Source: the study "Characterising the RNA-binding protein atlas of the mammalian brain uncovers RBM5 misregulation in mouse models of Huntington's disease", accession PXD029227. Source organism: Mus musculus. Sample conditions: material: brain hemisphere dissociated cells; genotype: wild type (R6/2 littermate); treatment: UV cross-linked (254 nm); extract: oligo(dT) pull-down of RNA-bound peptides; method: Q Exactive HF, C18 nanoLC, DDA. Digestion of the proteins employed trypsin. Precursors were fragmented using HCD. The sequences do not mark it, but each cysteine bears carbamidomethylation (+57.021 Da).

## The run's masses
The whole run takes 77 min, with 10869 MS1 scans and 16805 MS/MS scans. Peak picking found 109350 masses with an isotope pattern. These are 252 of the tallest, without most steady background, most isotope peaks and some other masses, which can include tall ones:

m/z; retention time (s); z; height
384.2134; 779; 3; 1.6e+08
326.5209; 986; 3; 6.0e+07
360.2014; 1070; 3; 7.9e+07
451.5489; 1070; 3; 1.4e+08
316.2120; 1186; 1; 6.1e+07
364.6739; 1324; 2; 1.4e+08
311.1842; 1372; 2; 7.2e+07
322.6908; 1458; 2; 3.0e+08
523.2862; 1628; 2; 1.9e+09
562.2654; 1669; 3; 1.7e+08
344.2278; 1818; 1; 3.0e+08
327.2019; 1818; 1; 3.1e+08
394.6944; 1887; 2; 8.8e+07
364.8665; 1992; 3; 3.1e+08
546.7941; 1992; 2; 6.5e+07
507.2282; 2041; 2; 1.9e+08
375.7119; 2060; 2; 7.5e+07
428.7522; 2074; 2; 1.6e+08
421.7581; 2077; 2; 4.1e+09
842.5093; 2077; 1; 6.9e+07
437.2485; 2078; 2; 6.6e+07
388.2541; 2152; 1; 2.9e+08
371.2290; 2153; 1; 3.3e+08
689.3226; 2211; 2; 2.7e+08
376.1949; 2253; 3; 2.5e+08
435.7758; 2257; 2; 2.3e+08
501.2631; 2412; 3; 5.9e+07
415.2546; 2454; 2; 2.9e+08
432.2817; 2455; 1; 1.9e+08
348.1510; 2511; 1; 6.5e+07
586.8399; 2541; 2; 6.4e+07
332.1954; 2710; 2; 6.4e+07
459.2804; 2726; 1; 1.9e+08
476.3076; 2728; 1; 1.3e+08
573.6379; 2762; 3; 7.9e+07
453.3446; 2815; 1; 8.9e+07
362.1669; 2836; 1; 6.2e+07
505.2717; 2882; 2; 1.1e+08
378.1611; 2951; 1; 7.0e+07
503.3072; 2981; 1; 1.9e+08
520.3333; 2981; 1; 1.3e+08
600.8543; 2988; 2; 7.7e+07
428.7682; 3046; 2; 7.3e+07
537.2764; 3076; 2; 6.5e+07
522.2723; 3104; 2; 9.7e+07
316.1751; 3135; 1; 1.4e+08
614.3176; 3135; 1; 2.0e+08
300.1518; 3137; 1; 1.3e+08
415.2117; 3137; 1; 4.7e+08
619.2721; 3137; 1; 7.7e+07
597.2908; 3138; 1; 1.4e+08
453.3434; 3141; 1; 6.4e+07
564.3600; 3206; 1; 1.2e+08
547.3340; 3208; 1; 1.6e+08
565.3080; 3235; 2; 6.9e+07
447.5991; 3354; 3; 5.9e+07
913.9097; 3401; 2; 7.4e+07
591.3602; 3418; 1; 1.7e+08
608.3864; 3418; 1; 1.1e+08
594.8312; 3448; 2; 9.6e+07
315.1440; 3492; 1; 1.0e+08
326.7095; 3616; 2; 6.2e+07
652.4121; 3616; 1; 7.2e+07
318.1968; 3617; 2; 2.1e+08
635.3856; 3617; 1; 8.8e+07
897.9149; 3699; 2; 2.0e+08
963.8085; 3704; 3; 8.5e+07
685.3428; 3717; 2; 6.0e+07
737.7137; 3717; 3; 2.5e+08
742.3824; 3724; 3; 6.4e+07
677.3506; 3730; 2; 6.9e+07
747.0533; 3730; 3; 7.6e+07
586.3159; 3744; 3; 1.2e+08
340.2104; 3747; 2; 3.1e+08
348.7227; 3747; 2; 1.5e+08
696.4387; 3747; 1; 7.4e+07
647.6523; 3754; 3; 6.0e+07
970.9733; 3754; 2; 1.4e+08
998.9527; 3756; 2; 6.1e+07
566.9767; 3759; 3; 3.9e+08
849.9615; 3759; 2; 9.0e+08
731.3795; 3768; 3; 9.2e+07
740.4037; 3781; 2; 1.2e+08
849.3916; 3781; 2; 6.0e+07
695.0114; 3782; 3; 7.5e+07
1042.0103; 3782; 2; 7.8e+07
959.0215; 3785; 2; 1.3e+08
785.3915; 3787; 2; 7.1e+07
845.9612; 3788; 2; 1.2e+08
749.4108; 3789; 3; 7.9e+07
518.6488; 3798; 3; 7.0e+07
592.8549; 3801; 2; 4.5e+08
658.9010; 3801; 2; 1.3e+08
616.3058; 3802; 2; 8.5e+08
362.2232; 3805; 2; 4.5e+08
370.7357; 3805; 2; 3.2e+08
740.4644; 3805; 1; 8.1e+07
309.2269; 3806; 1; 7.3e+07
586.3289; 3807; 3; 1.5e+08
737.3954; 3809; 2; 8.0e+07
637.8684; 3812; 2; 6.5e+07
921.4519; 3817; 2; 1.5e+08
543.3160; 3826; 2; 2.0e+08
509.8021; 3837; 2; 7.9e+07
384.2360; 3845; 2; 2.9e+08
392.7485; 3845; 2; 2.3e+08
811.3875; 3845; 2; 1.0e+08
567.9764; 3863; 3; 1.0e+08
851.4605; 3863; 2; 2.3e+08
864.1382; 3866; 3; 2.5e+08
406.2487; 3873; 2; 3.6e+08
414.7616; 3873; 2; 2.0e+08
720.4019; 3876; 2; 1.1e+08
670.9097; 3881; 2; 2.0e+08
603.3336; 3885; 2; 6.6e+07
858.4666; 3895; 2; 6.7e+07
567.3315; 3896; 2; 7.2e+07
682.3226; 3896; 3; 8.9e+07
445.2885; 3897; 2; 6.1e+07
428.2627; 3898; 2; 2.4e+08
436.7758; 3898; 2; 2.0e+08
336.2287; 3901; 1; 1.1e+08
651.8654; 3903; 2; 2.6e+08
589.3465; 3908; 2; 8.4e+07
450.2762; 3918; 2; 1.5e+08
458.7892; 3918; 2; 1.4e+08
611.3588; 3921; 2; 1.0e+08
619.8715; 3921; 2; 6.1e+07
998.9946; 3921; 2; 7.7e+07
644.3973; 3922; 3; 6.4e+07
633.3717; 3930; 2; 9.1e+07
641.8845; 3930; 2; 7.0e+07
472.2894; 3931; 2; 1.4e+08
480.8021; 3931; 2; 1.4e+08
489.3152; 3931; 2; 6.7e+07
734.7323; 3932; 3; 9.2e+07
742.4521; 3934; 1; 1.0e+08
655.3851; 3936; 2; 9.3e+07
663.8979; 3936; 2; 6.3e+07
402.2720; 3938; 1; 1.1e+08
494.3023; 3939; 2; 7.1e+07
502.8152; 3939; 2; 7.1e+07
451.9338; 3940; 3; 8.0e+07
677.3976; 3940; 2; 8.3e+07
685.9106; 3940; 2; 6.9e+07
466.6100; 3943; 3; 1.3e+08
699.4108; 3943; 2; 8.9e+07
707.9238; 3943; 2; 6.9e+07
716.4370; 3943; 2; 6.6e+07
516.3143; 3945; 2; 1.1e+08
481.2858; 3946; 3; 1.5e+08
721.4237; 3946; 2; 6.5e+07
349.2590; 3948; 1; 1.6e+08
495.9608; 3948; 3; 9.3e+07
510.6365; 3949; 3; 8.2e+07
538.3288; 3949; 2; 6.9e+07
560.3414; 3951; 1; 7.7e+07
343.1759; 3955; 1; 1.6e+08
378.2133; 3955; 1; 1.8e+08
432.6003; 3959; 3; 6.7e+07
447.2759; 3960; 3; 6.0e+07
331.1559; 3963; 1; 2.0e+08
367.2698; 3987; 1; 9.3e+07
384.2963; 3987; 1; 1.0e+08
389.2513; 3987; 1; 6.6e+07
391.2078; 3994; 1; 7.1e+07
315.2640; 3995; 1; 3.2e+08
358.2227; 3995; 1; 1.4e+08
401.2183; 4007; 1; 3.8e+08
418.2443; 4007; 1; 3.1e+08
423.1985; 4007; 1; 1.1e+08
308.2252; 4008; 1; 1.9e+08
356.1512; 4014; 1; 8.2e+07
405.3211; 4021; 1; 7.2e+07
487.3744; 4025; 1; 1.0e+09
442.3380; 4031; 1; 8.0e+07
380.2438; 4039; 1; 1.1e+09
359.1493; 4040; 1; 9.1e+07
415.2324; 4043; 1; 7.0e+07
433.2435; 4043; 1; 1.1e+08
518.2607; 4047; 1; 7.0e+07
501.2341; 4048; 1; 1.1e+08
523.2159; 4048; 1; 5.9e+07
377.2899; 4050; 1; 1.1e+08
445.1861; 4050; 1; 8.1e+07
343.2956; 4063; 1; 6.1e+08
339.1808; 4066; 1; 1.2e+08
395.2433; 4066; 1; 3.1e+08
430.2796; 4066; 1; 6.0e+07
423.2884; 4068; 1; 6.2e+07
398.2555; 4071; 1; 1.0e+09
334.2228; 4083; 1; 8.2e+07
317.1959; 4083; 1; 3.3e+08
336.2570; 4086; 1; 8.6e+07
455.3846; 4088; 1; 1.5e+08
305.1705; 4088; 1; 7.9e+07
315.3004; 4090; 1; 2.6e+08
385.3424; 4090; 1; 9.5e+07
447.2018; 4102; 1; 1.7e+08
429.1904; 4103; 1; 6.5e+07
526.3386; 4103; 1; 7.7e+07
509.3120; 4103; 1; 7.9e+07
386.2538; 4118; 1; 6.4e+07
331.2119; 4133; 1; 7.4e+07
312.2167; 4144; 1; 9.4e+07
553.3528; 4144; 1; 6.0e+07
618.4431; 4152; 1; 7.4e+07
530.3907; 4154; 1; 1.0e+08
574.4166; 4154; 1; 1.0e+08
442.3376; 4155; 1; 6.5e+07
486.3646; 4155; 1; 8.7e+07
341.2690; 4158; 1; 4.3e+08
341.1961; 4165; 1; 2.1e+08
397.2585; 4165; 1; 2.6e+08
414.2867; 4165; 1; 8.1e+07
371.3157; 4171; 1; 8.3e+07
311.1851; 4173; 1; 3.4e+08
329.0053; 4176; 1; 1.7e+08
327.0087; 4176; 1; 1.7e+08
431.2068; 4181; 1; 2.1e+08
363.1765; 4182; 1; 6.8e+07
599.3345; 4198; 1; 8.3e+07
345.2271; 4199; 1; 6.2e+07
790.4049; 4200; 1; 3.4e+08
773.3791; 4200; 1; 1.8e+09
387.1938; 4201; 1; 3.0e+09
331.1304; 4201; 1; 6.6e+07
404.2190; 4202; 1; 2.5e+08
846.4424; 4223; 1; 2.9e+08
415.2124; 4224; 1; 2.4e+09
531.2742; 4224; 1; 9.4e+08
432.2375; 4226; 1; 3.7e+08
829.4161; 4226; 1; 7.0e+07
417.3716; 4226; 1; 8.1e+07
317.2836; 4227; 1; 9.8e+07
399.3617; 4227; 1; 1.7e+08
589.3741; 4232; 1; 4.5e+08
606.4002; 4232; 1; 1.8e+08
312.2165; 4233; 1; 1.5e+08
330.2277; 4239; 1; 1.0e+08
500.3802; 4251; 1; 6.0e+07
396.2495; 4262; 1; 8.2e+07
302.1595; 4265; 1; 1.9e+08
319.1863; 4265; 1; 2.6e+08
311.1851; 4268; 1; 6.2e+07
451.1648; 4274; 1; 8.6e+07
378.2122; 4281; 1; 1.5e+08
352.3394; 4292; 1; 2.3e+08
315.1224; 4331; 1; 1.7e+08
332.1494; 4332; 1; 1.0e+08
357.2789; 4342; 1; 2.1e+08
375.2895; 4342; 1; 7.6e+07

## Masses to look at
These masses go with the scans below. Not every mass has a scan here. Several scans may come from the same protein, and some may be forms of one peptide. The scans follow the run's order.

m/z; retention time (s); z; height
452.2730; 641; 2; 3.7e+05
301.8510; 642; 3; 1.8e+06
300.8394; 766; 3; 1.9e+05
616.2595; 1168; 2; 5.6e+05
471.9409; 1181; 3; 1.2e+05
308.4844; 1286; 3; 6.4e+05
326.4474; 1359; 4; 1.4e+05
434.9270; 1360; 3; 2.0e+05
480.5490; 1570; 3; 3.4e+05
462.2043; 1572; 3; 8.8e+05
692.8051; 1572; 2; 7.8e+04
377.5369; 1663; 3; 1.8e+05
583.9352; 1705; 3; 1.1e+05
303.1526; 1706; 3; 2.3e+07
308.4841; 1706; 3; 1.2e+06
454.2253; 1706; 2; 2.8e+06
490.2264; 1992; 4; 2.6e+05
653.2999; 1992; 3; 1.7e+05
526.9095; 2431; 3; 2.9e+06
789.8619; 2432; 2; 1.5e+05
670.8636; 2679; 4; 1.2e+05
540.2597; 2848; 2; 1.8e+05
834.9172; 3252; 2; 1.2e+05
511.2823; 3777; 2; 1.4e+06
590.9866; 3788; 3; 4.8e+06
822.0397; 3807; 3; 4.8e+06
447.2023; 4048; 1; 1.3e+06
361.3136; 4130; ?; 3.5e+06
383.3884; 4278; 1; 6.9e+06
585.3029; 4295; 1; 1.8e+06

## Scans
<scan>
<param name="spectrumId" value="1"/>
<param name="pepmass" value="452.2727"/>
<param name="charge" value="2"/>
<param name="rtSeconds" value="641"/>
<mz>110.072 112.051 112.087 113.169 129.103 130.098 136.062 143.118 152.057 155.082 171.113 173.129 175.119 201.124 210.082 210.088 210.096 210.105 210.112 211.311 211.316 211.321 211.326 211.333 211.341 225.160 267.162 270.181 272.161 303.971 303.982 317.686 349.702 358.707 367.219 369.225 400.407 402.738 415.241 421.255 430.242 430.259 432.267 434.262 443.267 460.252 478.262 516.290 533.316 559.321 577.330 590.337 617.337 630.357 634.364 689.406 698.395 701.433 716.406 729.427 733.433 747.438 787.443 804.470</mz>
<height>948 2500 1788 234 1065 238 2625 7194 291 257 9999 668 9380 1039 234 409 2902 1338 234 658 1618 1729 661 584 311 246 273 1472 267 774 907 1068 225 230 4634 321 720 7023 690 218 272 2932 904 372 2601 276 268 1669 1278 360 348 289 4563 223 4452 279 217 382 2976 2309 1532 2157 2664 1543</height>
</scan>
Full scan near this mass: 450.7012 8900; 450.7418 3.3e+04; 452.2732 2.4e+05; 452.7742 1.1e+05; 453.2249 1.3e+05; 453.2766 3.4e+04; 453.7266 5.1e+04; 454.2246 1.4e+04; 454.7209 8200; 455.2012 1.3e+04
Ion assignments:
m/z 175.119: y1+ +R
m/z 432.267: y3+ +TR
m/z 533.316: y4+ +T
m/z 267.162: y4++
m/z 634.364: y5+ +T
m/z 317.686: y5++
m/z 733.433: y6+ +V
m/z 367.219: y6++
m/z 804.470: y7+ +A
m/z 402.738: y7++
m/z 171.113: b2+ +VA
m/z 270.181: b3+ +V
m/z 729.427: b7+
m/z 415.241: y3-NH3+
m/z 516.290: y4-NH3+
m/z 617.337: y5-NH3+
m/z 716.406: y6-NH3+
m/z 358.707: y6-NH3++
m/z 787.443: y7-NH3+
m/z 143.118: a2+
m/z 701.433: a7+
m/z 443.267: parent-H2O++
m/z 173.129: internal VT-CO
m/z 201.124: internal VT
m/z 272.161: internal AVT
m/z 460.252: internal TTTR
m/z 112.087: immonium R-NH3
Candidate: VAVTTTRR
How sure: high

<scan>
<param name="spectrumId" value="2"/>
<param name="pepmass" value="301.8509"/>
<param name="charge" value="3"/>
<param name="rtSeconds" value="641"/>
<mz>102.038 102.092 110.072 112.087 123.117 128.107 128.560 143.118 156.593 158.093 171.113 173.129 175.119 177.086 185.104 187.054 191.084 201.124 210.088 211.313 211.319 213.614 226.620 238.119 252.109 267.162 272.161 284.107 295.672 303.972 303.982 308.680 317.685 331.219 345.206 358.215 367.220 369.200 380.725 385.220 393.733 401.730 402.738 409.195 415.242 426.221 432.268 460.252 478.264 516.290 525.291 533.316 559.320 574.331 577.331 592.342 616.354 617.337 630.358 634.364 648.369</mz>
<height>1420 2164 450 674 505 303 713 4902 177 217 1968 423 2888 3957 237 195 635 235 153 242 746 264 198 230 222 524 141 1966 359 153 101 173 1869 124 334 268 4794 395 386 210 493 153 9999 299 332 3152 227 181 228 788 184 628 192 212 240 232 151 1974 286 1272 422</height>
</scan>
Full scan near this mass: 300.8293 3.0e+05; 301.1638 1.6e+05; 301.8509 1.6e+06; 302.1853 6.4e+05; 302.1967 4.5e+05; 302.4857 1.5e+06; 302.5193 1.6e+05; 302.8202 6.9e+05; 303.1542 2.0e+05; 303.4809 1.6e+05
Same neutral mass as scan 1, at another charge and at about the same time. The peaks in common include that scan's y1+, y3+, y4+, y4++, y5+, y5++, y6++ and y7++.
Ion assignments:
m/z 175.119: y1+ +R
m/z 331.219: y2+ +R
m/z 432.268: y3+ +T
m/z 533.316: y4+ +T
m/z 267.162: y4++
m/z 634.364: y5+ +T
m/z 317.685: y5++
m/z 367.220: y6++ +V
m/z 402.738: y7++ +A
m/z 171.113: b2+ +VA
m/z 158.093: y1-NH3+
m/z 415.242: y3-NH3+
m/z 516.290: y4-NH3+
m/z 616.354: y5-H2O+
m/z 617.337: y5-NH3+
m/z 308.680: y5-H2O++
m/z 358.215: y6-H2O++
m/z 393.733: y7-H2O++
m/z 143.118: a2+
m/z 173.129: internal VT-CO
m/z 201.124: internal VT
m/z 272.161: internal AVT
m/z 460.252: internal TTTR
m/z 112.087: immonium R-NH3
Candidate: VAVTTTRR
How sure: high

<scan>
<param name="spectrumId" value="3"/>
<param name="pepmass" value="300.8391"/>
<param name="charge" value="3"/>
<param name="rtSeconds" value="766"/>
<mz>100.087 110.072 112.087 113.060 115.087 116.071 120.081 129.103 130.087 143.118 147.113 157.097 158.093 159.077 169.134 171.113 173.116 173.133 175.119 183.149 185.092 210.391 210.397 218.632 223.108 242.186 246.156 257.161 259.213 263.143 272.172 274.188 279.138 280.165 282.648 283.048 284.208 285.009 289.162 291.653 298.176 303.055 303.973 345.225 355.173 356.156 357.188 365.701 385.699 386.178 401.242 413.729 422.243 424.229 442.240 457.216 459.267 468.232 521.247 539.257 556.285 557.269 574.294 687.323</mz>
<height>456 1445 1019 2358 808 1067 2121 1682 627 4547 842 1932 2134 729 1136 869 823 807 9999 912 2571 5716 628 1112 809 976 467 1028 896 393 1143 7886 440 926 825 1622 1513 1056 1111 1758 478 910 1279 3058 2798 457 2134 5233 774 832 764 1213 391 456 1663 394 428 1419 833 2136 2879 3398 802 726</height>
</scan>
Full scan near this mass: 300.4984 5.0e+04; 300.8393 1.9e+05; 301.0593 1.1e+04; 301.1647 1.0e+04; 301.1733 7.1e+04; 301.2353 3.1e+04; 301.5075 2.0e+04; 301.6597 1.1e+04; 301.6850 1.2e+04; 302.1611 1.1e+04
Ion assignments:
m/z 175.119: y1+ +R
m/z 274.188: y2+ +V
m/z 345.225: y3+ +A
m/z 173.116: y3++
m/z 459.267: y4+ +N
m/z 574.294: y5+ +D
m/z 365.701: y6++ +R
m/z 422.243: y7++ +L
m/z 171.113: b2+ +GL
m/z 442.240: b4+ +RD
m/z 556.285: b5+ +N
m/z 158.093: y1-NH3+
m/z 257.161: y2-NH3+
m/z 557.269: y5-NH3+
m/z 279.138: y5-NH3++
m/z 357.188: y6-NH3++
m/z 413.729: y7-NH3++
m/z 424.229: b4-H2O+
m/z 539.257: b5-NH3+
m/z 143.118: a2+
m/z 386.178: internal RDN
m/z 457.216: internal RDNA
m/z 112.087: immonium R-NH3
Candidate: GLRDNAVR
How sure: high

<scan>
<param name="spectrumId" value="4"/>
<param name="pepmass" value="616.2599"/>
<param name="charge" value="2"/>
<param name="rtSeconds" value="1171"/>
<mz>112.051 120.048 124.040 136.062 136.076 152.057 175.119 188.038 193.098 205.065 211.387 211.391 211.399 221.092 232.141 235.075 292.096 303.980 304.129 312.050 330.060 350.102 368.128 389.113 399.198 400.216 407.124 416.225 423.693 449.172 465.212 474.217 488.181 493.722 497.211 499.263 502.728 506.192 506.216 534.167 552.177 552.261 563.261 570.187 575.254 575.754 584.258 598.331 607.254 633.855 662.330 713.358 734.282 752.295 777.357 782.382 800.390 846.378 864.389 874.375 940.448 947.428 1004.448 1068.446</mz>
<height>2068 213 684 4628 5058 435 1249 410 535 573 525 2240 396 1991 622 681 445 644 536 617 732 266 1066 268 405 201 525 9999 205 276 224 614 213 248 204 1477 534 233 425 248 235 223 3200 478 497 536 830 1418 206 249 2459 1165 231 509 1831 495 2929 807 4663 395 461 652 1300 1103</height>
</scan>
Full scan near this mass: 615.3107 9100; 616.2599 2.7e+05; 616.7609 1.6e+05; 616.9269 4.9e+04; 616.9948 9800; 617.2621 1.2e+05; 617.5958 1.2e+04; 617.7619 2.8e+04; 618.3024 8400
Ion assignments:
m/z 175.119: y1+ +R
m/z 232.141: y2+ +G
m/z 416.225: y4+ +PS
m/z 563.261: y5+ +M(ox)
m/z 662.330: y6+ +V
m/z 777.357: y7+ +D
m/z 864.389: y8+ +S
m/z 506.216: y9++ +M(ox)
m/z 1068.446: y10+ +G
m/z 221.092: b2+ +YG
m/z 368.128: b3+ +M(ox)
m/z 570.187: b5+ +SD
m/z 399.198: y4-NH3+
m/z 499.263: y5-CH4SO+
m/z 598.331: y6-CH4SO+
m/z 713.358: y7-CH4SO+
m/z 800.390: y8-CH4SO+
m/z 846.378: y8-H2O+
m/z 423.693: y8-H2O++
m/z 947.428: y9-CH4SO+
m/z 474.217: y9-CH4SO++
m/z 497.211: y9-H2O++
m/z 1004.448: y10-CH4SO+
m/z 304.129: b3-CH4SO+
m/z 506.192: b5-CH4SO+
m/z 552.177: b5-H2O+
m/z 752.295: b7-CH4SO+
m/z 193.098: a2+
m/z 584.258: parent-CH4SO++
m/z 607.254: parent-H2O++
m/z 205.065: internal GM(ox)
m/z 235.075: internal M(ox)S
m/z 292.096: internal GM(ox)S
m/z 350.102: internal M(ox)SD
m/z 407.124: internal GM(ox)SD
m/z 449.172: internal M(ox)SDV
m/z 136.076: immonium Y
Candidate: YGM(ox)SDVM(ox)PSGR
How sure: high

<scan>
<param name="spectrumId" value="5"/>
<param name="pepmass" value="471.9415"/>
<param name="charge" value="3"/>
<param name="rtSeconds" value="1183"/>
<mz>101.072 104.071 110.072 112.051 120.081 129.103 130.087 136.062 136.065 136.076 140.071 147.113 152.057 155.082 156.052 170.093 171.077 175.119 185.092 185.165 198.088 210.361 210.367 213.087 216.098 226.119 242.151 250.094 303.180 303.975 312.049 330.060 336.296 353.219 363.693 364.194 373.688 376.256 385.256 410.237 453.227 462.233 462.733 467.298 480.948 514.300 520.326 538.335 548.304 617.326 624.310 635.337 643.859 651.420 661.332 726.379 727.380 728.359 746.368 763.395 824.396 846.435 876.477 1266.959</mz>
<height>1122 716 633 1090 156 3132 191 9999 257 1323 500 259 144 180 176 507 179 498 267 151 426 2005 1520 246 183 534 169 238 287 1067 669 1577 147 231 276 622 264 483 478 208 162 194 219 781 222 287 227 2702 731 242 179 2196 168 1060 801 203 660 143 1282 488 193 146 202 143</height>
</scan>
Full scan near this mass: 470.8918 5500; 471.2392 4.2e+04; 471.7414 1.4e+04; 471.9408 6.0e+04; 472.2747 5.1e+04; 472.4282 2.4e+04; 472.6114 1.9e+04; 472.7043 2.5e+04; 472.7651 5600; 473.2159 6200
Ion assignments:
m/z 147.113: y1+ +K
m/z 376.256: y3+ +KT
m/z 548.304: y5+ +GD
m/z 635.337: y6+ +S
m/z 763.395: y7+ +Q
m/z 876.477: y8+ +I
m/z 410.237: y12+++
m/z 467.298: b5+
m/z 538.335: b6+ +A
m/z 651.420: b7+ +I
m/z 129.103: y1-H2O+
m/z 130.087: y1-NH3+
m/z 617.326: y6-H2O+
m/z 746.368: y7-NH3+
m/z 373.688: y7-NH3++
m/z 520.326: b6-H2O+
m/z 226.119: internal GPA
m/z 353.219: internal PALA
m/z 101.072: immonium Q
Candidate: KGPALAIQSGDKTK
How sure: high

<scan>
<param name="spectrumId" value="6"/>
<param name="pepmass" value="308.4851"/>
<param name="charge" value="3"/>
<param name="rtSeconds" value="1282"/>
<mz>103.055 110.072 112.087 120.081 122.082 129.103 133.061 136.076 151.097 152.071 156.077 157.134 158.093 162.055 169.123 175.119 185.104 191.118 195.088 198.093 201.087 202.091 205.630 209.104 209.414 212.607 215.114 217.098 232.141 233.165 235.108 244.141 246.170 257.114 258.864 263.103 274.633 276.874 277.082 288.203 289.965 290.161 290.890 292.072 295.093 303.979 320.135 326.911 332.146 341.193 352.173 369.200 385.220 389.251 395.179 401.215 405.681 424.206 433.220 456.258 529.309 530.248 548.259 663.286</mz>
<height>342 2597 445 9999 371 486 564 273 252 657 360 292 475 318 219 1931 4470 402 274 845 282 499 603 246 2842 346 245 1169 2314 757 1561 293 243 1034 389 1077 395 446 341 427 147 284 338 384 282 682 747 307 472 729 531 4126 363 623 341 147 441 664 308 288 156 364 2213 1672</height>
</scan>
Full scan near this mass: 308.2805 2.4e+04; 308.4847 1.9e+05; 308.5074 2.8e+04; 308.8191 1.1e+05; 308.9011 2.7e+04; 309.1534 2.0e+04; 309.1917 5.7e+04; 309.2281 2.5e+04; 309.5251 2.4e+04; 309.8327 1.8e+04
Ion assignments: -
Candidate: no reliable match

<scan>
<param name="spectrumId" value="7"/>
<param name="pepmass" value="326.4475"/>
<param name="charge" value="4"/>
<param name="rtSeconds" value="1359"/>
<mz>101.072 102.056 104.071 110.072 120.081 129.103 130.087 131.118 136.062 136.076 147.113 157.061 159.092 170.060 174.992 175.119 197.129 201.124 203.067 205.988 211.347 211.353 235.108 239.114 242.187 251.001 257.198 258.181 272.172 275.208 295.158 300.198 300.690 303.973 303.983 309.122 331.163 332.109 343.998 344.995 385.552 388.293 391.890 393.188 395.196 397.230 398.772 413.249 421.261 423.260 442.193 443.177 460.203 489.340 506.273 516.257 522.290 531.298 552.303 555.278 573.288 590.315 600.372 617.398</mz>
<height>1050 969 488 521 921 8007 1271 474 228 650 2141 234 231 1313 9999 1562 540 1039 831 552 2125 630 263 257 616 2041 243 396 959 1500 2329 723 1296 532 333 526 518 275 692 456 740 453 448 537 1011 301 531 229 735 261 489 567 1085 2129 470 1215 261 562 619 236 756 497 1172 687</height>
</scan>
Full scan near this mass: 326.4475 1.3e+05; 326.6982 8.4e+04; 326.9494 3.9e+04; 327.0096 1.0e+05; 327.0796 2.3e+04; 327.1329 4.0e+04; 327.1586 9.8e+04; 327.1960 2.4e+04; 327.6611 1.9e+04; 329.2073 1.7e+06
Ion assignments:
m/z 147.113: y1+ +K
m/z 275.208: y2+ +K
m/z 388.293: y3+ +I
m/z 489.340: y4+ +T
m/z 617.398: y5+ +Q
m/z 531.298: y9++
m/z 397.230: y10+++ +K
m/z 242.187: b2+ +LK
m/z 573.288: b5+ +SDE
m/z 129.103: y1-H2O+
m/z 130.087: y1-NH3+
m/z 257.198: y2-H2O+
m/z 258.181: y2-NH3+
m/z 600.372: y5-NH3+
m/z 300.198: y5-H2O++
m/z 300.690: y5-NH3++
m/z 421.261: y7-H2O++
m/z 522.290: y9-H2O++
m/z 555.278: b5-H2O+
m/z 506.273: b9-NH3++
m/z 331.163: internal KSD
m/z 332.109: internal SDE
m/z 460.203: internal KSDE
m/z 101.072: immonium Q
m/z 102.056: immonium E
Candidate: LKSDELQTIKK
How sure: high

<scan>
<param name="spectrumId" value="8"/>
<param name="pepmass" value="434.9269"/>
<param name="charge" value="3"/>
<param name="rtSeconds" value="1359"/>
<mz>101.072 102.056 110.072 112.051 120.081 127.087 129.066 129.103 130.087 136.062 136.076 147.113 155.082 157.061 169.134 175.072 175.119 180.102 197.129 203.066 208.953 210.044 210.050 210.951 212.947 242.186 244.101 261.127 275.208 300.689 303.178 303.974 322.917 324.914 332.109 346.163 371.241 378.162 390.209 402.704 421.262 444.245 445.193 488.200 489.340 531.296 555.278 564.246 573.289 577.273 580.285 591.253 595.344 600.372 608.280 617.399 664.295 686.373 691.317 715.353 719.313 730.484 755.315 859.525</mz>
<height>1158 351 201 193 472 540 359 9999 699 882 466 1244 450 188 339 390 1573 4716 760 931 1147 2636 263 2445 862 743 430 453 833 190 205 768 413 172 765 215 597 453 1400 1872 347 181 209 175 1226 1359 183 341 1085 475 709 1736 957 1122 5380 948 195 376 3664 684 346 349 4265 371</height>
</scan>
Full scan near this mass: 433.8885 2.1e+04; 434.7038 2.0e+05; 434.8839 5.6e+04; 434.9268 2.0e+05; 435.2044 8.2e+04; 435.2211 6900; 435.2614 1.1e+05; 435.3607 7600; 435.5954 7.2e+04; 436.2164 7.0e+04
The same neutral mass as scan 7, in a different charge state and at about the same time. Recurring here: scan 7's b2+, b5+, y1+, y2+, y4+, y5+ and y9++.
Ion assignments:
m/z 147.113: y1+ +K
m/z 275.208: y2+ +K
m/z 489.340: y4+ +TI
m/z 617.399: y5+ +Q
m/z 730.484: y6+ +L
m/z 859.525: y7+ +E
m/z 531.296: y9++ +SD
m/z 595.344: y10++ +K
m/z 242.186: b2+ +LK
m/z 444.245: b4+ +SD
m/z 573.289: b5+ +E
m/z 686.373: b6+ +L
m/z 129.103: y1-H2O+
m/z 130.087: y1-NH3+
m/z 600.372: y5-NH3+
m/z 300.689: y5-NH3++
m/z 421.262: y7-H2O++
m/z 555.278: b5-H2O+
m/z 101.072: immonium Q
m/z 102.056: immonium E
Candidate: LKSDELQTIKK
How sure: high

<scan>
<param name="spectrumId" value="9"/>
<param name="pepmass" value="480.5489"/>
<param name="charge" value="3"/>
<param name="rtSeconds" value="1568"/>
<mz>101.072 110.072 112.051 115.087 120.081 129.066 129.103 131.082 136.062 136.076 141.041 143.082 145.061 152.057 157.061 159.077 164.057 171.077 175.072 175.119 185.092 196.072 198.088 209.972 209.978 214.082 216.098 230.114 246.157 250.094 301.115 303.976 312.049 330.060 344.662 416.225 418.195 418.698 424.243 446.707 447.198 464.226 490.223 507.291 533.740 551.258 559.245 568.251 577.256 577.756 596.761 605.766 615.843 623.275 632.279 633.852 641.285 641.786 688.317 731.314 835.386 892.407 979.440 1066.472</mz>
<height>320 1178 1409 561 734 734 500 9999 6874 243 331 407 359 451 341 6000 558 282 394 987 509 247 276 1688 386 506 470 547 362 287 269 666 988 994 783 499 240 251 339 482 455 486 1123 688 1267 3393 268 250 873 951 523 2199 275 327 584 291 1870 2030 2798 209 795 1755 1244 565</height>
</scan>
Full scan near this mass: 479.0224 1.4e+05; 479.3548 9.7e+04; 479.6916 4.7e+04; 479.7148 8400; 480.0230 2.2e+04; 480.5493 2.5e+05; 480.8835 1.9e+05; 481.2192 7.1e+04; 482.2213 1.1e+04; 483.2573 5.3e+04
Ion assignments:
m/z 175.119: y1+ +R
m/z 246.157: y2+ +A
m/z 464.226: y3+ +W(diox)
m/z 551.258: y4+ +S
m/z 688.317: y5+ +H
m/z 344.662: y5++
m/z 835.386: y6+ +F
m/z 418.195: y6++
m/z 892.407: y7+ +G
m/z 446.707: y7++
m/z 979.440: y8+ +S
m/z 490.223: y8++
m/z 1066.472: y9+ +S
m/z 533.740: y9++
m/z 577.256: y10++ +S
m/z 605.766: y11++ +G
m/z 641.285: y12++ +A
m/z 159.077: b2+ +SA
m/z 230.114: b3+ +A
m/z 447.198: y3-NH3+
m/z 568.251: y10-H2O++
m/z 596.761: y11-H2O++
m/z 632.279: y12-H2O++
m/z 131.082: a2+
m/z 101.072: internal AG-CO
m/z 115.087: internal AA-CO
m/z 129.066: internal AG
m/z 143.082: internal AA
m/z 145.061: internal GS
m/z 157.061: internal SS-H2O
m/z 175.072: internal SS
m/z 198.088: internal AGS-H2O
m/z 216.098: internal AGS
m/z 110.072: immonium H
m/z 120.081: immonium F
m/z 418.698: y6++ isotope
m/z 577.756: y10++ isotope
m/z 641.786: y12++ isotope
Candidate: SAAGSSSGFHSW(diox)AR
How sure: fairly high

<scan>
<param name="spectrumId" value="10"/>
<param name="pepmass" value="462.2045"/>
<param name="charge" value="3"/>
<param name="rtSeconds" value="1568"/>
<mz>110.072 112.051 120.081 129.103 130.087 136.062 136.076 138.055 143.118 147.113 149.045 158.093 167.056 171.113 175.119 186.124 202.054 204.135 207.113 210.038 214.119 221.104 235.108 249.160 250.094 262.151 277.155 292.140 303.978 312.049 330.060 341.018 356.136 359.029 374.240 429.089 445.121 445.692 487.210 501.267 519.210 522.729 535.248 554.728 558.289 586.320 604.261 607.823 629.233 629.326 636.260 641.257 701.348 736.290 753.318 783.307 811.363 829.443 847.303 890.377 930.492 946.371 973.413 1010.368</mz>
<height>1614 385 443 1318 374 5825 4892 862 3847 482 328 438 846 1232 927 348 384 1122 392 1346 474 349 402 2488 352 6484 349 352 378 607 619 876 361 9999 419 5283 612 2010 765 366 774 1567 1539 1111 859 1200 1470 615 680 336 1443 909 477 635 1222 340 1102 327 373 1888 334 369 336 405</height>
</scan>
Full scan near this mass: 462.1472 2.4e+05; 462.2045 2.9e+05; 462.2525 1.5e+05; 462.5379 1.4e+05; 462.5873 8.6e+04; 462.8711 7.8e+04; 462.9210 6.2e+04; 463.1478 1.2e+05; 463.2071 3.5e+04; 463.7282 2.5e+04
Ion assignments:
m/z 175.119: y1+ +R
m/z 262.151: y2+ +S
m/z 535.248: y5+ +GTD
m/z 753.318: y6+ +W(diox)
m/z 890.377: y7+ +H
m/z 445.692: y7++
m/z 519.210: y8++ +M(ox)
m/z 554.728: y9++ +A
m/z 636.260: y10++ +Y
m/z 277.155: b2+ +IY
m/z 158.093: y1-NH3+
m/z 736.290: y6-NH3+
m/z 973.413: y8-CH4SO+
m/z 487.210: y8-CH4SO++
m/z 522.729: y9-CH4SO++
m/z 604.261: y10-CH4SO++
m/z 249.160: a2+
m/z 356.136: internal AM(ox)H
m/z 110.072: immonium H
m/z 136.076: immonium Y
Candidate: IYAM(ox)HW(diox)GTDSR
How sure: fairly high

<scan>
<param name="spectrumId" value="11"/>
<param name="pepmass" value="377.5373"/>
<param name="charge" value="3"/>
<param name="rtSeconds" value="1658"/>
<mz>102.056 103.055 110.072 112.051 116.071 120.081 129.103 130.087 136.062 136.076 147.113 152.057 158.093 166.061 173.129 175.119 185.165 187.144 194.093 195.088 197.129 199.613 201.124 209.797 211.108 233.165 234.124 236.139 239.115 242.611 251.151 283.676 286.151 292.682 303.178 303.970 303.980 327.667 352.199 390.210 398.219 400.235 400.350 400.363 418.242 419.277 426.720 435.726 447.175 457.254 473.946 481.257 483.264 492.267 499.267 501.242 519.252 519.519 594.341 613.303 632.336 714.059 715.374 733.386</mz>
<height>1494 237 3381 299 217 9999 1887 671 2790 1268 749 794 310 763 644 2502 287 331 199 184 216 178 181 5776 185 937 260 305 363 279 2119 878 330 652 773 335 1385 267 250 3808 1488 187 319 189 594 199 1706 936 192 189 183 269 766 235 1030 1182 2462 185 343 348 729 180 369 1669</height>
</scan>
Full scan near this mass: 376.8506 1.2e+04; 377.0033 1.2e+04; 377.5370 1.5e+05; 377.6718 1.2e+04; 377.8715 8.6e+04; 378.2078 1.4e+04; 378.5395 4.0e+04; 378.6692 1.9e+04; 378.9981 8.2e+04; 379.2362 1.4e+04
Ion assignments:
m/z 175.119: y1+ +R
m/z 303.178: y2+ +Q
m/z 390.210: y3+ +S
m/z 519.252: y4+ +E
m/z 632.336: y5+ +L
m/z 733.386: y6+ +T
m/z 435.726: y7++ +H
m/z 492.267: y8++ +I
m/z 398.219: b3+ +FIH
m/z 199.613: b3++
m/z 499.267: b4+ +T
m/z 158.093: y1-NH3+
m/z 286.151: y2-NH3+
m/z 501.242: y4-H2O+
m/z 715.374: y6-H2O+
m/z 426.720: y7-H2O++
m/z 483.264: y8-H2O++
m/z 481.257: b4-H2O+
m/z 594.341: b5-H2O+
m/z 233.165: a2+
m/z 239.115: internal HT
m/z 251.151: internal IH
m/z 352.199: internal IHT
m/z 102.056: immonium E
m/z 110.072: immonium H
m/z 120.081: immonium F
Candidate: FIHTLESQR
How sure: high

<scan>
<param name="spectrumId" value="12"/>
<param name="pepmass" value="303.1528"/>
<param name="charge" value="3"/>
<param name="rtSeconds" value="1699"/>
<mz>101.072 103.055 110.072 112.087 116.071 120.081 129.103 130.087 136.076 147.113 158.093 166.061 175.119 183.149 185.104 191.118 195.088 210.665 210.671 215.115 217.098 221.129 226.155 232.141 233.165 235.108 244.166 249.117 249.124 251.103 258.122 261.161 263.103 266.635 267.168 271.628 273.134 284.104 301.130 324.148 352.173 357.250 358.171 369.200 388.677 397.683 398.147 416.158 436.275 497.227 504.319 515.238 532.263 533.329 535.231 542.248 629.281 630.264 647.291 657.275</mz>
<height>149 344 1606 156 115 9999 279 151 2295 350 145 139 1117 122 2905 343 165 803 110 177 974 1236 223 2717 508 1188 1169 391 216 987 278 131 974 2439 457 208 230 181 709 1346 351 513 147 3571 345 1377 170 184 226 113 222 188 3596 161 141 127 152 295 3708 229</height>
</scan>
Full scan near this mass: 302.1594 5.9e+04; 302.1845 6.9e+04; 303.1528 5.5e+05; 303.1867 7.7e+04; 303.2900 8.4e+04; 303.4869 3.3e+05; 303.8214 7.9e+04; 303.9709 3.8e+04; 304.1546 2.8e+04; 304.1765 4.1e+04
Ion assignments:
m/z 175.119: y1+ +R
m/z 232.141: y2+ +G
m/z 369.200: y3+ +H
m/z 185.104: y3++
m/z 532.263: y4+ +Y
m/z 266.635: y4++
m/z 647.291: y5+ +D
m/z 324.148: y5++
m/z 397.683: y6++ +F
m/z 261.161: b2+ +LF
m/z 158.093: y1-NH3+
m/z 215.115: y2-NH3+
m/z 352.173: y3-NH3+
m/z 515.238: y4-NH3+
m/z 258.122: y4-NH3++
m/z 629.281: y5-H2O+
m/z 630.264: y5-NH3+
m/z 388.677: y6-H2O++
m/z 233.165: a2+
m/z 195.088: internal HG
m/z 235.108: internal FD-CO
m/z 263.103: internal FD
m/z 273.134: internal YH-CO
m/z 301.130: internal YH
m/z 416.158: internal DYH
m/z 110.072: immonium H
m/z 112.087: immonium R-NH3
m/z 120.081: immonium F
m/z 136.076: immonium Y
Candidate: LFDYHGR
How sure: high

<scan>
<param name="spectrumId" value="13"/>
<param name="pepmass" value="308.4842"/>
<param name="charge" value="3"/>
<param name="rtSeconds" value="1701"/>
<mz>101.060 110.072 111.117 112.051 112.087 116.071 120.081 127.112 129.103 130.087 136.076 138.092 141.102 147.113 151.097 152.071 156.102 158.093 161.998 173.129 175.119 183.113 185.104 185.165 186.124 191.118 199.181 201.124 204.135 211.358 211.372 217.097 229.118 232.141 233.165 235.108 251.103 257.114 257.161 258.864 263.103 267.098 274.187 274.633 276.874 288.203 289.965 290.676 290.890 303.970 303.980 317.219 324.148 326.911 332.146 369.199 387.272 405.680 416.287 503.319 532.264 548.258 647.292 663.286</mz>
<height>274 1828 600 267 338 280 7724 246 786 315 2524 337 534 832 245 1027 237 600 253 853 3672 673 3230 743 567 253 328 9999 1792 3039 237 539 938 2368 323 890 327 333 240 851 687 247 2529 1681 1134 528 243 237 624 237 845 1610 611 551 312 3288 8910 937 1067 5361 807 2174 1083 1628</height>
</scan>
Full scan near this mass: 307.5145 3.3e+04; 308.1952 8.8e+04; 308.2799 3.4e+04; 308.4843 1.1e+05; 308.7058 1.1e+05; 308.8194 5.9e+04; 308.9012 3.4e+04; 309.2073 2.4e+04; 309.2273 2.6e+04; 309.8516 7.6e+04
Ion assignments: -
Candidate: none found

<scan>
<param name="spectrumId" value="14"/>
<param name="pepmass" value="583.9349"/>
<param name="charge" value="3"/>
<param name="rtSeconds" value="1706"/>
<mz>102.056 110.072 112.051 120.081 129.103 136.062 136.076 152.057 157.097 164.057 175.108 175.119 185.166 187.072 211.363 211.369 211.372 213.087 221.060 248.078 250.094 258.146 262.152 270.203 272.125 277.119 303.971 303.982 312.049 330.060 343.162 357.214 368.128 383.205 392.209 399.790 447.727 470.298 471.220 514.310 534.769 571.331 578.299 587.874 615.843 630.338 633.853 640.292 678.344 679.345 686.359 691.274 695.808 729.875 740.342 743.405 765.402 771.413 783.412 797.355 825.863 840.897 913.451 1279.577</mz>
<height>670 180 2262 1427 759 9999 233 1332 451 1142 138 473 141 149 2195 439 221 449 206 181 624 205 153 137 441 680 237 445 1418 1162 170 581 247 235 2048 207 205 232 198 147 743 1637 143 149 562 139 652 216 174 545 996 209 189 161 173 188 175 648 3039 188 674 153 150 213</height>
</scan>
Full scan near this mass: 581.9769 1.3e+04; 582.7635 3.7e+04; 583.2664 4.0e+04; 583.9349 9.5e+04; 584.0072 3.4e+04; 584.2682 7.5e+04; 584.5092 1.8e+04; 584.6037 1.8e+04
Ion assignments:
m/z 514.310: y5+
m/z 571.331: y6+ +G
m/z 686.359: y7+ +D
m/z 783.412: y8+ +P
m/z 392.209: y8++
m/z 1279.577: y12+
m/z 640.292: y12++
m/z 797.355: y15++ +DAQ
m/z 825.863: y16++ +G
m/z 157.097: b2+ +VG
m/z 272.125: b3+ +D
m/z 343.162: b4+ +A
m/z 471.220: b5+ +Q
m/z 691.274: b7+ +GM(diox)
m/z 765.402: y8-H2O+
m/z 383.205: y8-H2O++
m/z 447.727: y9-H2O++
m/z 695.808: y13-NH3++
m/z 129.103: a2+
m/z 368.128: internal GM(diox)F
m/z 102.056: immonium E
m/z 120.081: immonium F
Candidate: VGDAQGM(diox)FEPDGGGRPK
How sure: fairly high

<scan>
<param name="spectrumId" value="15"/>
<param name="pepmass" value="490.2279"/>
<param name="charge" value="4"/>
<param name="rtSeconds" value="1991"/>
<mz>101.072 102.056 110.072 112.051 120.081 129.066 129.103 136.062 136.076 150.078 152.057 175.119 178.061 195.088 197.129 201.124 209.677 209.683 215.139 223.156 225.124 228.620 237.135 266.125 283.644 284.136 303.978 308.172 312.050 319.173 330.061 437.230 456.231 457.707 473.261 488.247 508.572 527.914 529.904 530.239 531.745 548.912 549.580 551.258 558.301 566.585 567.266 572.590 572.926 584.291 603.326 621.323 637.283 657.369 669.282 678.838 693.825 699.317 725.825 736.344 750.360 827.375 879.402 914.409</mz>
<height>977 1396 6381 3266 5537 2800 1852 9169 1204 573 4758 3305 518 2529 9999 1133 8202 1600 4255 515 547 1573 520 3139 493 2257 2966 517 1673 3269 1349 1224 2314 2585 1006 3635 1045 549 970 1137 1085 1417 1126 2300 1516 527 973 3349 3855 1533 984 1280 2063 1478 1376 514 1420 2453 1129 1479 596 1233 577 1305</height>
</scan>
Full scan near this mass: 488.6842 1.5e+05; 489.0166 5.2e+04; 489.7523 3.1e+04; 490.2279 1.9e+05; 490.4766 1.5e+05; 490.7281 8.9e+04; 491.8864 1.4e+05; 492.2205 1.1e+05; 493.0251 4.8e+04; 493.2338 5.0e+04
Ion assignments:
m/z 175.119: y1+ +R
m/z 319.173: y3+ +GS
m/z 456.231: y4+ +H
m/z 228.620: y4++
m/z 584.291: y5+ +Q
m/z 699.317: y6+ +D
m/z 827.375: y7+ +Q
m/z 914.409: y8+ +S
m/z 457.707: y8++
m/z 669.282: y11++ +M(ox)EF
m/z 725.825: y12++ +I
m/z 529.904: y13+++ +H
m/z 548.912: y14+++ +G
m/z 572.590: y15+++ +A
m/z 567.266: y5-NH3+
m/z 283.644: y5-H2O++
m/z 284.136: y5-NH3++
m/z 637.283: y11-CH4SO++
m/z 693.825: y12-CH4SO++
m/z 225.124: b2-H2O+
m/z 603.326: b6-H2O+
m/z 750.360: b7-H2O+
m/z 879.402: b8-H2O+
m/z 102.056: a1+
m/z 215.139: a2+
m/z 266.125: internal AGH
m/z 308.172: internal GHI
m/z 101.072: immonium Q
m/z 110.072: immonium H
m/z 120.081: immonium F
m/z 530.239: y13+++ isotope
m/z 572.926: y15+++ isotope
Candidate: EIAGHIM(ox)EFSQDQHGSR
How sure: high

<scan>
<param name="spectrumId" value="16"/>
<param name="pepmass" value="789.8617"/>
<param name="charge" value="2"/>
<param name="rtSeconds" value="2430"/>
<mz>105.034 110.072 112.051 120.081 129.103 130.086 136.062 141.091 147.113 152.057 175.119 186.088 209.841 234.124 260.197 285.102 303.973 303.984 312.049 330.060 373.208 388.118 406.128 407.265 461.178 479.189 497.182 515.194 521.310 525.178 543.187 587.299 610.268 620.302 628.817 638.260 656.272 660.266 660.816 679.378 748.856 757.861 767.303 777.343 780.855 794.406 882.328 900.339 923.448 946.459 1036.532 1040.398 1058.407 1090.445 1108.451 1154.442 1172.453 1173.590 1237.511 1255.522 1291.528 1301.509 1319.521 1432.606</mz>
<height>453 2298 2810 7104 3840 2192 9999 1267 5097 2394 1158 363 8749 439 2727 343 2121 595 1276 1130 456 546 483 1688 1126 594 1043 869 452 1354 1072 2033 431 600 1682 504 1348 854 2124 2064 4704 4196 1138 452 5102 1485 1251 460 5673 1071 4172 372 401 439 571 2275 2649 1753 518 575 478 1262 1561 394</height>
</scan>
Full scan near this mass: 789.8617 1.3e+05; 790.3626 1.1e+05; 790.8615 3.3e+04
Ion assignments:
m/z 147.113: y1+ +K
m/z 260.197: y2+ +I
m/z 407.265: y3+ +F
m/z 521.310: y4+ +N
m/z 679.378: y6+ +SA
m/z 794.406: y7+ +D
m/z 923.448: y8+ +E
m/z 1036.532: y9+ +L
m/z 1173.590: y10+ +H
m/z 587.299: y10++
m/z 660.816: y11++ +M(ox)
m/z 406.128: b3+ +EEM(ox)
m/z 543.187: b4+ +H
m/z 656.272: b5+ +L
m/z 900.339: b7+ +ED
m/z 1058.407: b9+ +SA
m/z 1172.453: b10+ +N
m/z 1319.521: b11+ +F
m/z 660.266: b11++
m/z 1432.606: b12+ +I
m/z 129.103: y1-H2O+
m/z 130.086: y1-NH3+
m/z 628.817: y11-CH4SO++
m/z 388.118: b3-H2O+
m/z 479.189: b4-CH4SO+
m/z 525.178: b4-H2O+
m/z 638.260: b5-H2O+
m/z 767.303: b6-H2O+
m/z 882.328: b7-H2O+
m/z 1040.398: b9-H2O+
m/z 1108.451: b10-CH4SO+
m/z 1154.442: b10-H2O+
m/z 1255.522: b11-CH4SO+
m/z 1301.509: b11-H2O+
m/z 515.194: a4+
m/z 1291.528: a11+
m/z 757.861: parent-CH4SO++
m/z 780.855: parent-H2O++
m/z 186.088: internal AN
m/z 285.102: internal M(ox)H
m/z 110.072: immonium H
m/z 120.081: immonium F
Candidate: EEM(ox)HLEDSANFIK
How sure: high

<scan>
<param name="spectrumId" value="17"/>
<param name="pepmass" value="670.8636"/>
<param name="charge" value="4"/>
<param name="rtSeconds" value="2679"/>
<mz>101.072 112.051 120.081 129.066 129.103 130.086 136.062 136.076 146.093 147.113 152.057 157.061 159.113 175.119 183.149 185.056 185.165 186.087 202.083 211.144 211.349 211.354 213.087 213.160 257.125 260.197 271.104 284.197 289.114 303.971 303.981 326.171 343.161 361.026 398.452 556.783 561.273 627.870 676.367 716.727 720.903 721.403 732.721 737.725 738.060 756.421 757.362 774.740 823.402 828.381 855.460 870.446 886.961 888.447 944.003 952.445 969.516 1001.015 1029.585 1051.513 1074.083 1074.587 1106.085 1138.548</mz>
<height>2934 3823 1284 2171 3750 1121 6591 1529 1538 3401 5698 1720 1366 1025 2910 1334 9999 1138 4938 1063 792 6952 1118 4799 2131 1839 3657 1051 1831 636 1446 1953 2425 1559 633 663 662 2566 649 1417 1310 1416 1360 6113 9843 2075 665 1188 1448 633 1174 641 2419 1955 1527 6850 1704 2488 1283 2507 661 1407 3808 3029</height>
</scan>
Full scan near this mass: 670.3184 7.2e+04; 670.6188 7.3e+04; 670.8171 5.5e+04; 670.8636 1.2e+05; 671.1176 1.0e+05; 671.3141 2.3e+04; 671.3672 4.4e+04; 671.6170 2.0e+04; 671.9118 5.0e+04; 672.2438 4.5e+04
Ion assignments:
m/z 147.113: y1+ +K
m/z 1029.585: y9+
m/z 627.870: y11++ +PK
m/z 720.903: y13++ +GE
m/z 756.421: y14++ +A
m/z 886.961: y16++ +NM(ox)
m/z 1001.015: y18++ +DI
m/z 1106.085: y20++ +PL
m/z 737.725: y20+++
m/z 213.160: b2+ +VI
m/z 284.197: b3+ +A
m/z 129.103: y1-H2O+
m/z 130.086: y1-NH3+
m/z 1074.083: y20-CH4SO++
m/z 185.165: a2+
m/z 257.125: internal AGQ
m/z 326.171: internal PLD
m/z 343.161: internal DIN
m/z 101.072: immonium Q
m/z 136.076: immonium Y
m/z 721.403: y13++ isotope
m/z 738.060: y20+++ isotope
m/z 1074.587: y20-CH4SO++ isotope
Candidate: VIAGQPLDINM(ox)AGEPKPYRPKPGSK isolated at M+1
How sure: fairly high

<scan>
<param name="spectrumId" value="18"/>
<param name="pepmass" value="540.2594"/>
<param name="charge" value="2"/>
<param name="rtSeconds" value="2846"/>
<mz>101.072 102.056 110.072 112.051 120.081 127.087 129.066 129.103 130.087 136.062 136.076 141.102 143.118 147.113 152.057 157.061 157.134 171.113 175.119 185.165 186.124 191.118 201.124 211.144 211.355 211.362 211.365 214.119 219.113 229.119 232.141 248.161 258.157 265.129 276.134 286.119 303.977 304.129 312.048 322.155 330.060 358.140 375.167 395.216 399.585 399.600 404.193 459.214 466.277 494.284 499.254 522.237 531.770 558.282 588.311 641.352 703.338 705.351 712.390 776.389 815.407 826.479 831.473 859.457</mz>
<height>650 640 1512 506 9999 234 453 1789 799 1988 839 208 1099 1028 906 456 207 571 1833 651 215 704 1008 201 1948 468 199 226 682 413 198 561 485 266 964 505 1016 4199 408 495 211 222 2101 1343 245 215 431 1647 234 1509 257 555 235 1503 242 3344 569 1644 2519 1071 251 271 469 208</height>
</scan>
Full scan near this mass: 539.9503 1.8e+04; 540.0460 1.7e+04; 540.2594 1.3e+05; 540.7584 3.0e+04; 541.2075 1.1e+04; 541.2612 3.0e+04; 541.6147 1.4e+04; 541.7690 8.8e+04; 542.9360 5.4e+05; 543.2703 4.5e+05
Ion assignments:
m/z 175.119: y1+ +R
m/z 322.155: y2+ +M(ox)
m/z 459.214: y3+ +H
m/z 558.282: y4+ +V
m/z 705.351: y5+ +F
m/z 776.389: y6+ +A
m/z 157.061: b1+ +(fo)-Q
m/z 304.129: b2+ +F
m/z 375.167: b3+ +A
m/z 522.237: b4+ +F
m/z 258.157: y2-CH4SO+
m/z 395.216: y3-CH4SO+
m/z 494.284: y4-CH4SO+
m/z 641.352: y5-CH4SO+
m/z 712.390: y6-CH4SO+
m/z 859.457: y7-CH4SO+
m/z 286.119: b2-H2O+
m/z 358.140: b3-NH3+
m/z 129.066: a1+
m/z 276.134: a2+
m/z 191.118: internal FA-CO
m/z 219.113: internal FA
m/z 101.072: immonium Q
m/z 110.072: immonium H
m/z 120.081: immonium F
Candidate: (fo)-QFAFVHM(ox)R
How sure: fairly high

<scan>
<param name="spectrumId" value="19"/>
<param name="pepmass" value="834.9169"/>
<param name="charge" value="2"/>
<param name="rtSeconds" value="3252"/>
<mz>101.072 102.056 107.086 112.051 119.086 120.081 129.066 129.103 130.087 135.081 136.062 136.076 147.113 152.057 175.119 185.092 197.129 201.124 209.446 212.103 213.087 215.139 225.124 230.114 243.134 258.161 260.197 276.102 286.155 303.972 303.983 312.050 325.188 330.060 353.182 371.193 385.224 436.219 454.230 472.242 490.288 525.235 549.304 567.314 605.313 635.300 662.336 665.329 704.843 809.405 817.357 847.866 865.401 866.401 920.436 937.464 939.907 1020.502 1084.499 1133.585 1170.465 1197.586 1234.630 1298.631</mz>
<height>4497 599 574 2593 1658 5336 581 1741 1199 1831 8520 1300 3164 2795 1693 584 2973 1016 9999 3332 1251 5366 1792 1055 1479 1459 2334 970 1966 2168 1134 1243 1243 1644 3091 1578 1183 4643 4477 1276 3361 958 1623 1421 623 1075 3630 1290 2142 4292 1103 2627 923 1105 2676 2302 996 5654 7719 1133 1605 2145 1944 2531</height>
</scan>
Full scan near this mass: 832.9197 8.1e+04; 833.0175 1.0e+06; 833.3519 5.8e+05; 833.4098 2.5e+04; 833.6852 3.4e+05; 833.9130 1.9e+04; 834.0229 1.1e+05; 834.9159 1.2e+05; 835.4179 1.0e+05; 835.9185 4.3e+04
Ion assignments:
m/z 147.113: y1+ +K
m/z 260.197: y2+ +I
m/z 490.288: y4+ +TE
m/z 605.313: y5+ +D
m/z 662.336: y6+ +G
m/z 809.405: y7+ +F
m/z 937.464: y8+ +Q
m/z 1084.499: y9+ +M(ox)
m/z 1197.586: y10+ +I
m/z 1298.631: y11+ +T
m/z 243.134: b2+ +EI
m/z 371.193: b3+ +Q
m/z 472.242: b4+ +T
m/z 129.103: y1-H2O+
m/z 130.087: y1-NH3+
m/z 920.436: y8-NH3+
m/z 1020.502: y9-CH4SO+
m/z 1133.585: y10-CH4SO+
m/z 1234.630: y11-CH4SO+
m/z 704.843: y12-H2O++
m/z 225.124: b2-H2O+
m/z 353.182: b3-H2O+
m/z 454.230: b4-H2O+
m/z 567.314: b5-H2O+
m/z 102.056: a1+
m/z 215.139: a2+
m/z 212.103: internal QT-H2O
m/z 230.114: internal QT
m/z 276.102: internal M(ox)Q
m/z 101.072: immonium Q
m/z 120.081: immonium F
Candidate: EIQTIM(ox)QFGDTEIK
How sure: high

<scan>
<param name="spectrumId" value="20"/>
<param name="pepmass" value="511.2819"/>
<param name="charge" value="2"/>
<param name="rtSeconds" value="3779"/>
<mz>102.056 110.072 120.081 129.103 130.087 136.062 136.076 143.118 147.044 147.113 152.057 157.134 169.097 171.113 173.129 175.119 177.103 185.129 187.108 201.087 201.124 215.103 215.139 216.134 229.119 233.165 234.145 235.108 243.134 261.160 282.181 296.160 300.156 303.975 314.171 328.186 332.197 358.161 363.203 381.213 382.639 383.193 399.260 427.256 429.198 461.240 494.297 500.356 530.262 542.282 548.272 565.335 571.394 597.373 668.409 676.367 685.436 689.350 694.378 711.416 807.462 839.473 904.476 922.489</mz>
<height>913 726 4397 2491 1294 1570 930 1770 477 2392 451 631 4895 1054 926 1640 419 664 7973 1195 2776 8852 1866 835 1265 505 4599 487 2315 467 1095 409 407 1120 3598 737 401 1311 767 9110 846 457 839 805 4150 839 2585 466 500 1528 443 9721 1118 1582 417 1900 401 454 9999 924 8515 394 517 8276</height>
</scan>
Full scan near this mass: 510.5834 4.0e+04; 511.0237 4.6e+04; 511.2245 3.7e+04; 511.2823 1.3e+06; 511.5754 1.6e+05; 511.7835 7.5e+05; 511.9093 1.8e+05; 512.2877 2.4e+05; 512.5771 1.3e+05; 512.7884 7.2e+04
Ion assignments:
m/z 147.113: y1+ +K
m/z 234.145: y2+ +S
m/z 381.213: y3+ +F
m/z 494.297: y4+ +I
m/z 565.335: y5+ +A
m/z 694.378: y6+ +E
m/z 807.462: y7+ +I
m/z 922.489: y8+ +D
m/z 215.103: b2+ +VD
m/z 328.186: b3+ +I
m/z 129.103: y1-H2O+
m/z 130.087: y1-NH3+
m/z 216.134: y2-H2O+
m/z 363.203: y3-H2O+
m/z 676.367: y6-H2O+
m/z 904.476: y8-H2O+
m/z 187.108: a2+
m/z 157.134: internal AI-CO
m/z 185.129: internal AI
m/z 201.087: internal EA
m/z 201.124: internal DI-CO
m/z 215.139: internal IE-CO
m/z 229.119: internal DI
m/z 233.165: internal IF-CO
m/z 235.108: internal FS
m/z 243.134: internal IE
m/z 261.160: internal IF
m/z 296.160: internal IEA-H2O
m/z 314.171: internal IEA
m/z 332.197: internal AIF
m/z 358.161: internal DIE
m/z 427.256: internal IEAI
m/z 429.198: internal DIEA
m/z 461.240: internal EAIF
m/z 102.056: immonium E
m/z 120.081: immonium F
Candidate: VDIEAIFSK
How sure: high

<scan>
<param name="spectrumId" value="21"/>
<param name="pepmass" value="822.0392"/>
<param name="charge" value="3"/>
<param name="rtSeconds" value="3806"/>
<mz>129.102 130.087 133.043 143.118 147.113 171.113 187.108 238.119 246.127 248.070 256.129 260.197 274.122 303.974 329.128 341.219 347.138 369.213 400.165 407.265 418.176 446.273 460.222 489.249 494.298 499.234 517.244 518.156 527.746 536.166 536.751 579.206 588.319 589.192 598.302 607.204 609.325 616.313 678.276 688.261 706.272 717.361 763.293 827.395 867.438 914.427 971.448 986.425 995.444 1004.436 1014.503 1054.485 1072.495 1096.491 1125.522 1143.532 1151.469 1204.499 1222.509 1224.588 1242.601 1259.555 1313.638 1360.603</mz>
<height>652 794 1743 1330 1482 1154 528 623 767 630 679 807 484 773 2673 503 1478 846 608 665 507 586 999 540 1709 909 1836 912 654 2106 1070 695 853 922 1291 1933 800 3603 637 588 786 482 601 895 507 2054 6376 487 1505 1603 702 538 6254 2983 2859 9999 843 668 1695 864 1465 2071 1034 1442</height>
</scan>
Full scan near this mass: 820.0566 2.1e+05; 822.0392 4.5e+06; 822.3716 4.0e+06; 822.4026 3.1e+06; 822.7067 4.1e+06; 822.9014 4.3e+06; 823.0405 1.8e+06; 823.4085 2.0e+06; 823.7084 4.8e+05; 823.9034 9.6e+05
Ion assignments:
m/z 147.113: y1+ +K
m/z 260.197: y2+ +L
m/z 407.265: y3+ +F
m/z 494.298: y4+ +S
m/z 609.325: y5+ +D
m/z 827.395: y6+ +W(diox)
m/z 914.427: y7+ +S
m/z 971.448: y8+ +G
m/z 1072.495: y9+ +T
m/z 536.751: y9++
m/z 1143.532: y10+ +A
m/z 1242.601: y11+ +V
m/z 1313.638: y12+ +A
m/z 187.108: b2+ +VS
m/z 347.138: b3+ +C
m/z 460.222: b4+ +L
m/z 517.244: b5+ +G
m/z 616.313: b6+ +V
m/z 717.361: b7+ +T
m/z 1004.436: b10+ +DDG
m/z 1151.469: b11+ +M(ox)
m/z 1222.509: b12+ +A
m/z 129.102: y1-H2O+
m/z 130.087: y1-NH3+
m/z 1054.485: y9-H2O+
m/z 527.746: y9-H2O++
m/z 1125.522: y10-H2O+
m/z 1224.588: y11-H2O+
m/z 329.128: b3-H2O+
m/z 499.234: b5-H2O+
m/z 598.302: b6-H2O+
m/z 986.425: b10-H2O+
m/z 1204.499: b12-H2O+
m/z 489.249: a5+
m/z 588.319: a6+
m/z 143.118: internal LG-CO
m/z 171.113: internal LG
m/z 246.127: internal CL-CO
m/z 248.070: internal SC
m/z 274.122: internal CL
m/z 418.176: internal SCLG
m/z 133.043: immonium C(cam)
Candidate: VSCLGVTDDGM(ox)AVATGSW(diox)DSFLK
How sure: fairly high

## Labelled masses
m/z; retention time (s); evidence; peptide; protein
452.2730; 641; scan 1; VAVTTTRR; Ralyl
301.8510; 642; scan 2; VAVTTTRR; Ralyl
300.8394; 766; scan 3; GLRDNAVR; Lrrc73
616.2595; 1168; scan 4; YGM(ox)SDVM(ox)PSGR; Pum1
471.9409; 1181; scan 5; KGPALAIQSGDKTK; Rbm14
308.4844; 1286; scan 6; unassigned; -
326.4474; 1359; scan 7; LKSDELQTIKK; Ralyl
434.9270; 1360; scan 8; LKSDELQTIKK; Ralyl
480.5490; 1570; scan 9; SAAGSSSGFHSW(diox)AR; Nefh
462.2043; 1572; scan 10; IYAM(ox)HW(diox)GTDSR; Gnb2 (or a close relative)
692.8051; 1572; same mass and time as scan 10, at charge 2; IYAM(ox)HW(diox)GTDSR; Gnb2 (or a close relative)
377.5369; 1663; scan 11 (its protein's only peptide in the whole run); FIHTLESQR; Plxnb1 (rests on one peptide)
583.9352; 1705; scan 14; VGDAQGM(diox)FEPDGGGRPK; Slc8a2
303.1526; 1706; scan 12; LFDYHGR; Ralyl
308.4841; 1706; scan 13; unassigned; -
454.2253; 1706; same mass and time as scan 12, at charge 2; LFDYHGR; Ralyl
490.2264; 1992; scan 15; EIAGHIM(ox)EFSQDQHGSR; Pum1
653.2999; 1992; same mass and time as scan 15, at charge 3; EIAGHIM(ox)EFSQDQHGSR; Pum1
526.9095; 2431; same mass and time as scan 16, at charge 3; EEM(ox)HLEDSANFIK; Atp2a2
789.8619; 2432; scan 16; EEM(ox)HLEDSANFIK; Atp2a2
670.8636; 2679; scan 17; VIAGQPLDINM(ox)AGEPKPYRPKPGSK isolated at M+1; Ralyl
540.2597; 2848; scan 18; (fo)-QFAFVHM(ox)R; Rbm14
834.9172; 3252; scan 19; EIQTIM(ox)QFGDTEIK; Hspa12a
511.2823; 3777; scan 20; VDIEAIFSK; Ralyl
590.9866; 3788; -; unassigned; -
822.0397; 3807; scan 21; VSCLGVTDDGM(ox)AVATGSW(diox)DSFLK; Gnb2 (or a close relative)
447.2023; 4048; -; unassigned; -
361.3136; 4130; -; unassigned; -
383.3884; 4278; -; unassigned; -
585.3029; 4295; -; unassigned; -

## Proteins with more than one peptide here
- Scans 1, 2, 7, 8, 12, 17 and 20: 5 peptides of RNA-binding Raly-like protein (Ralyl, Q8BTF8). These scans cover residues 36-44, 79-103, 139-145, 161-168 and 193-203 of its 293 residues.
- Scans 4 and 15: 2 peptides of Pumilio homolog 1 (Pum1, Q80U78). These scans cover residues 820-830 and 849-865 of its 1189 residues.
- Scans 5 and 18: 2 peptides of RNA-binding protein 14 (Rbm14, Q8C2Q3). These scans cover residues 36-43 and 153-166 of its 669 residues.
- Scans 10 and 21: 2 peptides of Guanine nucleotide-binding protein G(I)/G(S)/G(T) subunit beta-2 (Gnb2, P62880). These scans cover residues 58-68 and 315-337 of its 340 residues. Each could also come from a close relative.